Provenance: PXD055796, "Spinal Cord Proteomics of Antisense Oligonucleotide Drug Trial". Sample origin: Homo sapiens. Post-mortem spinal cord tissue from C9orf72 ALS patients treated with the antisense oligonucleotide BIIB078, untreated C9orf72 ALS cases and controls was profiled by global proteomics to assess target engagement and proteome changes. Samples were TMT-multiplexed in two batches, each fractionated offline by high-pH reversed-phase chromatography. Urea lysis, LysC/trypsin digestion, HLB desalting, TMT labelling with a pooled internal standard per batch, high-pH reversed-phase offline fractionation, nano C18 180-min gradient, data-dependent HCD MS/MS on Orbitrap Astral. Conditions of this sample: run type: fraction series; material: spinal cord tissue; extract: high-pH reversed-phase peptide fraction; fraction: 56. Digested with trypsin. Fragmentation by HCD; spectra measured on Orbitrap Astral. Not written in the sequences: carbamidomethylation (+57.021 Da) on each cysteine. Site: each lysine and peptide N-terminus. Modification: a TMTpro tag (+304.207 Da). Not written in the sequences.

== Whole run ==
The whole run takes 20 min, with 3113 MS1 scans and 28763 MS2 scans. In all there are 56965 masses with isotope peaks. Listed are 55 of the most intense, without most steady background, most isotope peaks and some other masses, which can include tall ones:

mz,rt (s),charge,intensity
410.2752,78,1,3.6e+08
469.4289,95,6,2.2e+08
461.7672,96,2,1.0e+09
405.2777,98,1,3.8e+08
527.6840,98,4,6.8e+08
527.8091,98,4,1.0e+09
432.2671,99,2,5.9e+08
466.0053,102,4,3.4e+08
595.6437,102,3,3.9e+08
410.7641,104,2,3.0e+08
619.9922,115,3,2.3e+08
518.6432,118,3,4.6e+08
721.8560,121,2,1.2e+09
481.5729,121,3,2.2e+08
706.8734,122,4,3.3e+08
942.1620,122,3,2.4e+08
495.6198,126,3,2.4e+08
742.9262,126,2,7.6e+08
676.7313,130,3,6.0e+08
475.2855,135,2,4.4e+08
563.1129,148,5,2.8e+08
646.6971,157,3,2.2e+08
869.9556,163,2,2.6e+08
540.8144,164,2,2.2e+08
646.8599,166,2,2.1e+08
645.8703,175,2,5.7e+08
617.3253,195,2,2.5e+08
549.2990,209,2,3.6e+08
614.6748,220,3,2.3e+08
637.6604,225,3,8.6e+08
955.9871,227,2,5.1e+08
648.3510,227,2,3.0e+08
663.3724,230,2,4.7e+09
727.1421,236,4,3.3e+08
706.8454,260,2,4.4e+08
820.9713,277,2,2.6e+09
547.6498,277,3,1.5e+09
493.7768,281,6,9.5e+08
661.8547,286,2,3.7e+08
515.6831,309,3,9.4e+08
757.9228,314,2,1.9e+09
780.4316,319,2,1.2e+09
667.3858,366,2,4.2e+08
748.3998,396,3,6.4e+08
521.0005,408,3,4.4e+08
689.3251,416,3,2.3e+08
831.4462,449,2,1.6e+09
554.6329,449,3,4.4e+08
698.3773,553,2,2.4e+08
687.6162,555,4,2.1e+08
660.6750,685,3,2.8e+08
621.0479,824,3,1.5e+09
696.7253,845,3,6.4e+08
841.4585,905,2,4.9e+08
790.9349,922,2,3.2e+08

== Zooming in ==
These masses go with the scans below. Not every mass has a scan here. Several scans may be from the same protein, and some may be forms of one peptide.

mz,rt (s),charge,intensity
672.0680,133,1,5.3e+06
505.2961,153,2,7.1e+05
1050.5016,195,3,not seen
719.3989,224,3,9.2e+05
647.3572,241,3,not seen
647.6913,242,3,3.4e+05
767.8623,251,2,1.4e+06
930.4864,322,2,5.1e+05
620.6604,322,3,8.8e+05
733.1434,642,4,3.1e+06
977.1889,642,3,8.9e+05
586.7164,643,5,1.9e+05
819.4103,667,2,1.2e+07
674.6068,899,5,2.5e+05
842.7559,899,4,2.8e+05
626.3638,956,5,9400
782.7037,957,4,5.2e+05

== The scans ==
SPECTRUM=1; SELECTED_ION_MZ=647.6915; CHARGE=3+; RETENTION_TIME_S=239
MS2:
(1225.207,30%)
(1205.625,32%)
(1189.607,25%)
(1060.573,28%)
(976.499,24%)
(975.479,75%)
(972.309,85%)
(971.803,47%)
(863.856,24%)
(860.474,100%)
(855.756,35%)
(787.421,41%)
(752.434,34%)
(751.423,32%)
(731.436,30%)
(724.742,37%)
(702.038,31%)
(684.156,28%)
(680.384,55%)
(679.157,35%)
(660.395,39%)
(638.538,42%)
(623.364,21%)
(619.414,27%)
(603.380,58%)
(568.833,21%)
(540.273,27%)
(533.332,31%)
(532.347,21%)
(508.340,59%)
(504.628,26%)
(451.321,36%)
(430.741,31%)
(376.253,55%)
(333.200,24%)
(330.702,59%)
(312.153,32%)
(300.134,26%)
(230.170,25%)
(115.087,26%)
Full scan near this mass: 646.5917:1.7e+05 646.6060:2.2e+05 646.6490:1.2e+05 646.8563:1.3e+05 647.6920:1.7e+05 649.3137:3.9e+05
Assignments: y1+ at 451.321, y2+ at 508.340, y3+ at 623.364, y4+ at 680.384, y5+ at 751.423, b1+ at 376.253, b3+ at 603.380, b4+ at 660.395, b5+ at 731.436, b6+ at 860.474
Call: AVQGAELSEAGN(deam)GK with an M+1 precursor, probability 90%

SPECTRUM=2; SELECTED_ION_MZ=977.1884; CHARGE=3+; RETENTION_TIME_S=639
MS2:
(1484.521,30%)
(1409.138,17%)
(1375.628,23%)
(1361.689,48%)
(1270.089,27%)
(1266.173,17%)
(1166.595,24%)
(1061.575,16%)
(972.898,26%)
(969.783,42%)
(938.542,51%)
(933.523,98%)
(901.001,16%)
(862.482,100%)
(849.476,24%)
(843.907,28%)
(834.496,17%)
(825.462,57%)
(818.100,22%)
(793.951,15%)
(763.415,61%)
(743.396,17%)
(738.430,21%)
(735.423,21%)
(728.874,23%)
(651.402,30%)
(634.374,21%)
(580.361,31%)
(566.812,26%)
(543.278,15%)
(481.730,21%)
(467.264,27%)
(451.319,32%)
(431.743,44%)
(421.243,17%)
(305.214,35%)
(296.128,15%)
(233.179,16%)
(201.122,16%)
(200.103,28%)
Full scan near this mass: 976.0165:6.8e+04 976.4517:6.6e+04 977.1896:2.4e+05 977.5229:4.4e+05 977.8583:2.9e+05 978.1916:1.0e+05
Assignments: y1+ at 451.319, y2+ at 580.361, y3+ at 651.402, y4+ at 738.430, y5+ at 825.462, y6+ at 938.542, b3+ at 634.374, b4+ at 763.415, b5+ at 862.482, b6+ at 933.523, b7+ at 1061.575, b10+ at 1361.689, a4+ at 735.423, int AQ at 200.103, int IS at 201.122, intact tag at 305.214
Call: SEIEVAQANDIISSTEISSAEK, probability 99%

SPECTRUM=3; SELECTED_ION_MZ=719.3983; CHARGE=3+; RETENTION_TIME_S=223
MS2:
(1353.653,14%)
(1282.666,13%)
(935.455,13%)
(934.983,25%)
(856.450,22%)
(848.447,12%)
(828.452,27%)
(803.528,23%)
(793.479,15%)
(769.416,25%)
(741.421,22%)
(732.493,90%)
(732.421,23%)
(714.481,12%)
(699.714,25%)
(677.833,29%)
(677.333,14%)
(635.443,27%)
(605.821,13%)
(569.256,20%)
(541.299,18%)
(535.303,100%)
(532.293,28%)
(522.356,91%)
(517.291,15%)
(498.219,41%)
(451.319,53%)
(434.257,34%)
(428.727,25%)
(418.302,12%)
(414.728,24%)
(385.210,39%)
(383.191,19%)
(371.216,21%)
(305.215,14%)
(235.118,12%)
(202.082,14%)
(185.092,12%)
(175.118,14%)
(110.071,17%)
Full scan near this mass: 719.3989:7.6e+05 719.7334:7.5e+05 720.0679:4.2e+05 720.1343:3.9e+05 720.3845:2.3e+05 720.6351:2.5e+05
Assignments: y1+ at 451.319, y2+ at 522.356, y3+ at 635.443, y4+ at 732.493, y5+ at 803.528, y13+++ at 541.299, b1+ at 434.257, b2+ at 535.303, b4+ at 769.416, b4++ at 385.210, b5+ at 856.450, b5++ at 428.727, b10+ at 1353.653, b10++ at 677.333, y4-H2O+ at 714.481, b2-H2O+ at 517.291, a4+ at 741.421, a5+ at 828.452, int SP at 185.092, int PH at 235.118, int PGVE at 383.191, int PGVED at 498.219, int PGVEDA at 569.256, immonium H at 110.071, intact tag at 305.215
Call: ETPHSPGVEDAPIAK, probability 99%

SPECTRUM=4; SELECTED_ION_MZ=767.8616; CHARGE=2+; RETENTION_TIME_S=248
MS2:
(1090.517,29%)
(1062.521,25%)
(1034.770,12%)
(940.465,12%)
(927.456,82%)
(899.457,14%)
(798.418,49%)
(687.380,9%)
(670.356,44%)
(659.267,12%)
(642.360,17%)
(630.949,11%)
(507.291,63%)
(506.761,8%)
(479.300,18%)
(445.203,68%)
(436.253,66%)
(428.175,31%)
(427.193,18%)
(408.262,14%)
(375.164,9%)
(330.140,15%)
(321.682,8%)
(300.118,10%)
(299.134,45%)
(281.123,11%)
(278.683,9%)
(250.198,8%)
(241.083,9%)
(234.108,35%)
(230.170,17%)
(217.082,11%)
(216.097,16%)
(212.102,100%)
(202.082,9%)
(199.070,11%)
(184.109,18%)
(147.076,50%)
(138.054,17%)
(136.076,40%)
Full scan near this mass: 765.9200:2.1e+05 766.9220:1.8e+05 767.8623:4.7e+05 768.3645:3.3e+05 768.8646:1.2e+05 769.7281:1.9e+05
Assignments: y1+ at 147.076, y2+ at 234.108, y4+ at 445.203, b1+ at 436.253, b2+ at 507.291, b3+ at 670.356, b4+ at 798.418, b5+ at 927.456, b6+ at 1090.517, y2-H2O+ at 216.097, y2-NH3+ at 217.082, y3-H2O+ at 330.140, y4-H2O+ at 427.193, y4-NH3+ at 428.175, a1+ at 408.262, a2+ at 479.300, a3+ at 642.360, a5+ at 899.457, a6+ at 1062.521, int PN-CO at 184.109, int NS at 202.082, int PN at 212.102, int PNS-H2O at 281.123, int PNS at 299.134, int YPN at 375.164, immonium Y at 136.076
Call: MAYQEYPNSQ, probability 99%

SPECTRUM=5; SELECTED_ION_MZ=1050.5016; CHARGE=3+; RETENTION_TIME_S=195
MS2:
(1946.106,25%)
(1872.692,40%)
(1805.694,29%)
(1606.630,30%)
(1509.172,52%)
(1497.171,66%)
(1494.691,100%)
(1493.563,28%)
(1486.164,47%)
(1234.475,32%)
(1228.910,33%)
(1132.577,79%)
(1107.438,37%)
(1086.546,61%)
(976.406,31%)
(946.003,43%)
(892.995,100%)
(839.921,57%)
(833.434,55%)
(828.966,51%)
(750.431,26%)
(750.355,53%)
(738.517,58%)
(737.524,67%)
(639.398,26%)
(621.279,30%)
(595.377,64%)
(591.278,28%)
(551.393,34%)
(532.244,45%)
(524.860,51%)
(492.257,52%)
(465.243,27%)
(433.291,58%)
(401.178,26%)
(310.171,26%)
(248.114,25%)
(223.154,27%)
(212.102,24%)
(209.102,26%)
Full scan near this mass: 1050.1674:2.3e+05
Assignments: y6+ at 532.244, y10+ at 976.406, y12+ at 1234.475, b1+ at 737.524, b3++ at 433.291, b7++ at 595.377, b12++ at 892.995, b15++ at 1086.546, y4-NH3+ at 401.178
Call: KAGPLGGSSYEEEEEEEEGGGGGER with an M+2 precursor, probability 90%

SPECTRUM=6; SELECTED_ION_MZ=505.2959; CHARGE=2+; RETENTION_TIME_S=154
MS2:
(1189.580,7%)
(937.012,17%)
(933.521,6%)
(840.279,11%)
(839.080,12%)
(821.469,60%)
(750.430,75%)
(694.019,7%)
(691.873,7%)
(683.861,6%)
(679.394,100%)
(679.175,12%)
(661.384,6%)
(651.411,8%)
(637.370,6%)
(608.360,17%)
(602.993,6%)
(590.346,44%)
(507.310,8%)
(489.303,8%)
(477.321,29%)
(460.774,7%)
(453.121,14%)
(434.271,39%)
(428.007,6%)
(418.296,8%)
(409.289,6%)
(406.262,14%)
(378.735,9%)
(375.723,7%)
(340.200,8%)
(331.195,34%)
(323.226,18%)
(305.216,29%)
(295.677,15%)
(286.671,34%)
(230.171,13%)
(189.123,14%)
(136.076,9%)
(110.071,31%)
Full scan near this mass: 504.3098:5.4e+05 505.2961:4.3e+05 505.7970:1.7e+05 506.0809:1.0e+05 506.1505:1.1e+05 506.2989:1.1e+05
Assignments: y2+ at 189.123, y4+ at 331.195, b1+ at 406.262, b2+ at 507.310, b3+ at 608.360, b4+ at 679.394, b5+ at 750.430, b6+ at 821.469, b2-H2O+ at 489.303, b3-H2O+ at 590.346, b4-H2O+ at 661.384, intact tag at 305.216
Call: TTTAAAVA, probability 99%

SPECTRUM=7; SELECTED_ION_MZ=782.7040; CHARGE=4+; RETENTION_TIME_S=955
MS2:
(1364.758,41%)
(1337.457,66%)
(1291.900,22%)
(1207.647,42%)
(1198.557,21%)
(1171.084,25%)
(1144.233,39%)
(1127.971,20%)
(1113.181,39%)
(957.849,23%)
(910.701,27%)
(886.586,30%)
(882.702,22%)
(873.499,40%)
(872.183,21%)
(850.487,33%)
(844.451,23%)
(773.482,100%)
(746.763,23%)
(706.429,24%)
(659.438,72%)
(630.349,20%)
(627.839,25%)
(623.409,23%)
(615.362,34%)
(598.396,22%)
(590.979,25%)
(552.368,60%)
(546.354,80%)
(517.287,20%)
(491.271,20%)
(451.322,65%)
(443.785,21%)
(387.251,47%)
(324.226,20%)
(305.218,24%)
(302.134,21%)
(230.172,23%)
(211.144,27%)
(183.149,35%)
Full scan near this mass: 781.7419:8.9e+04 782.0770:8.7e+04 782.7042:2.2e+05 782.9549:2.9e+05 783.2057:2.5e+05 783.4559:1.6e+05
Assignments: y1+ at 451.322, y2+ at 552.368, y3+ at 623.409, y5+ at 873.499, b3+ at 546.354, b4+ at 659.438, b5+ at 773.482, b6+ at 886.586, int PLL at 324.226
Call: GAILNISSGSGM(ox)LPVPLLTIYSATK, probability 90%

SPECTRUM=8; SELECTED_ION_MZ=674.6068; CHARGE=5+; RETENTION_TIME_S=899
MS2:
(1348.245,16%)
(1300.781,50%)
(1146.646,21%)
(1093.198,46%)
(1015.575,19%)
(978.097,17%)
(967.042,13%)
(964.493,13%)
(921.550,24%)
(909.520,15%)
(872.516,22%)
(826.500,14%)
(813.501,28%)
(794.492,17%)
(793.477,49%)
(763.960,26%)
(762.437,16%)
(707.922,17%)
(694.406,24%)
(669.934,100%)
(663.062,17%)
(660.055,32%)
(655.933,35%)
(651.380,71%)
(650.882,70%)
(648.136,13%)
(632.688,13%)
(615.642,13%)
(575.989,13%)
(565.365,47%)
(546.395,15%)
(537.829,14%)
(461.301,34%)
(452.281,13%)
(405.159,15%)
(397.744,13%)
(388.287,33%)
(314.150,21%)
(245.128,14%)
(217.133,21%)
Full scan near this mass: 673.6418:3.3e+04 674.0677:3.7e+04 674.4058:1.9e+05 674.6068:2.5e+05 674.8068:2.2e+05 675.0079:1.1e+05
Assignments: y6++ at 537.829, y8++ at 650.882, y10++ at 763.960, y11++ at 813.501, y13++ at 967.042, y14++ at 1015.575, b1+ at 452.281, b2+ at 565.365, b3+ at 694.406, b4+ at 793.477, b6++ at 669.934, b10++ at 921.550, b11++ at 978.097, int PF-CO at 217.133, int PF at 245.128, int PFC at 405.159, int IK at 546.395, y8++ 13C at 651.380
Call: FLEVIKPFCVILPEIQKPER with an M+1 precursor, probability 99%

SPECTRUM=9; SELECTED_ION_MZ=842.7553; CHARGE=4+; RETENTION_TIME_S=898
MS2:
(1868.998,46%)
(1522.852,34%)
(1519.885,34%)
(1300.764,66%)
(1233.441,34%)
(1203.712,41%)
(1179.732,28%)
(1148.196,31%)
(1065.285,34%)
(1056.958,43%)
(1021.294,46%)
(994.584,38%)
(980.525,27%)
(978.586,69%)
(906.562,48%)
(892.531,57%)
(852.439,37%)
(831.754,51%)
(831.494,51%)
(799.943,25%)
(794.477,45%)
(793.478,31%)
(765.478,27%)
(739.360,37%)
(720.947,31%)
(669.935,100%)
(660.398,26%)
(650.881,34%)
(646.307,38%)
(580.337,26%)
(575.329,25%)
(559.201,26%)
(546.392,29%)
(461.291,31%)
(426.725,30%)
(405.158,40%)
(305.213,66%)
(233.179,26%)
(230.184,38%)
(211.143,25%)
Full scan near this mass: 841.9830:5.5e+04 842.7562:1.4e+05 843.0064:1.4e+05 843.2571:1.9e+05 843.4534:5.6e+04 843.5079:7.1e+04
Assignments: y7+ at 1203.712, y8+ at 1300.764, y8++ at 650.881, b4+ at 793.478, b5+ at 906.562, b6++ at 669.935, a4+ at 765.478, int PFC at 405.158, intact tag at 305.213
Call: FLEVIKPFCVILPEIQKPER, probability 90%

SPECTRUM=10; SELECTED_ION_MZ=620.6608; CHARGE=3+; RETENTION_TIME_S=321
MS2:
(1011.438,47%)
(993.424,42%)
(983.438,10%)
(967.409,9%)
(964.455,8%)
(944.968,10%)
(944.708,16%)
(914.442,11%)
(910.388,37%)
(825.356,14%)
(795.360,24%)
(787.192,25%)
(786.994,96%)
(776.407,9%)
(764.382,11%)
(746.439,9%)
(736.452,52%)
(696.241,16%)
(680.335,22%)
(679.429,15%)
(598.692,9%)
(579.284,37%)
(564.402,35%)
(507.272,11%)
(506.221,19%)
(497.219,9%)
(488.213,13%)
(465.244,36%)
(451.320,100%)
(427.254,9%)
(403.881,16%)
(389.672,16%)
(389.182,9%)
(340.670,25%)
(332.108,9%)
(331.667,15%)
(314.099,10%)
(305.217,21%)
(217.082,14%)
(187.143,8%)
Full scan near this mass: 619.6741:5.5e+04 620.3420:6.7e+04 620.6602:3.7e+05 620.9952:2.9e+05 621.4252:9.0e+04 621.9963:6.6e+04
Assignments: y1+ at 451.320, y2+ at 564.402, y3+ at 679.429, y4+ at 736.452, b1+ at 465.244, b2+ at 579.284, b3+ at 680.335, b4+ at 795.360, b5+ at 910.388, b6+ at 1011.438, b6-H2O+ at 993.424, a6+ at 983.438, int TD at 217.082, int TDD-H2O at 314.099, int TDD at 332.108
Call: CNTDDTIGDLK, probability 99%

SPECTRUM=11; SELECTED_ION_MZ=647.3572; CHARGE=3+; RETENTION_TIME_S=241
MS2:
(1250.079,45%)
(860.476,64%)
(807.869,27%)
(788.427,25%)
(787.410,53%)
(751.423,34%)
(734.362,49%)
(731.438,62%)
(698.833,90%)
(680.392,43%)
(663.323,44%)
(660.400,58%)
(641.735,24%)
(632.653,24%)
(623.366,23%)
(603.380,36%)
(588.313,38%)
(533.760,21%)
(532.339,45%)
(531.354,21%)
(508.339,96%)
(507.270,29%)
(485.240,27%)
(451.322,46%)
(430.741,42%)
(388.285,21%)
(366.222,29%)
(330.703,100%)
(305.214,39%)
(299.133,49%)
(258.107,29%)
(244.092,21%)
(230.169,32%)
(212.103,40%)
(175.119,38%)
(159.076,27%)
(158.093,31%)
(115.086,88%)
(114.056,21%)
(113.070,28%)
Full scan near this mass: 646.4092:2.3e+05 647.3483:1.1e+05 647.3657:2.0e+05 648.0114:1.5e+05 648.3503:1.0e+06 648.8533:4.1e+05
Assignments: y1+ at 451.322, y2+ at 508.339, y3+ at 623.366, y4+ at 680.392, y5+ at 751.423, b3+ at 603.380, b4+ at 660.400, b5+ at 731.438, b6+ at 860.476, int AGN(deam) at 244.092, int GAE at 258.107, intact tag at 305.214
Call: AVQGAELSEAGN(deam)GK, probability 99%

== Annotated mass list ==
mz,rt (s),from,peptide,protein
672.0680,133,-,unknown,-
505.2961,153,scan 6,TTTAAAVA,MAP4
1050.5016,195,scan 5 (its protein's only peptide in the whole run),KAGPLGGSSYEEEEEEEEGGGGGER with an M+2 precursor,NECTIN1 (rests on one peptide)
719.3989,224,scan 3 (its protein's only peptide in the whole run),ETPHSPGVEDAPIAK,LIMA1 (rests on one peptide)
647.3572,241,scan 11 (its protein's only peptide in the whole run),AVQGAELSEAGN(deam)GK,ZZEF1 (rests on one peptide)
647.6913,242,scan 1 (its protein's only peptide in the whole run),AVQGAELSEAGN(deam)GK with an M+1 precursor,ZZEF1 (rests on one peptide)
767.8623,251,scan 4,MAYQEYPNSQ,MAP4
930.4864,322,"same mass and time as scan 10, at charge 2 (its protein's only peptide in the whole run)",CNTDDTIGDLK,UBL5 (rests on one peptide)
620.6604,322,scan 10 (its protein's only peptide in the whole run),CNTDDTIGDLK,UBL5 (rests on one peptide)
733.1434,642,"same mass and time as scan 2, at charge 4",SEIEVAQANDIISSTEISSAEK,MAP4
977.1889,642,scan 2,SEIEVAQANDIISSTEISSAEK,MAP4
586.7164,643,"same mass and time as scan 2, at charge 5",SEIEVAQANDIISSTEISSAEK,MAP4
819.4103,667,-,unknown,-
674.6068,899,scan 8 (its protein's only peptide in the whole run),FLEVIKPFCVILPEIQKPER with an M+1 precursor,SEC61A1 (rests on one peptide)
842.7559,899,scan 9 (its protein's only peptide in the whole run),FLEVIKPFCVILPEIQKPER,SEC61A1 (rests on one peptide)
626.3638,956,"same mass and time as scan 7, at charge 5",GAILNISSGSGM(ox)LPVPLLTIYSATK,HSD17B12
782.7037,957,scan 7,GAILNISSGSGM(ox)LPVPLLTIYSATK,HSD17B12

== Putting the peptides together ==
- Scans 2, 4 and 6: 3 peptides of Microtubule-associated protein 4 (MAP4, P27816). These scans cover residues 108-117, 414-435 and 810-817 of its 1152 residues.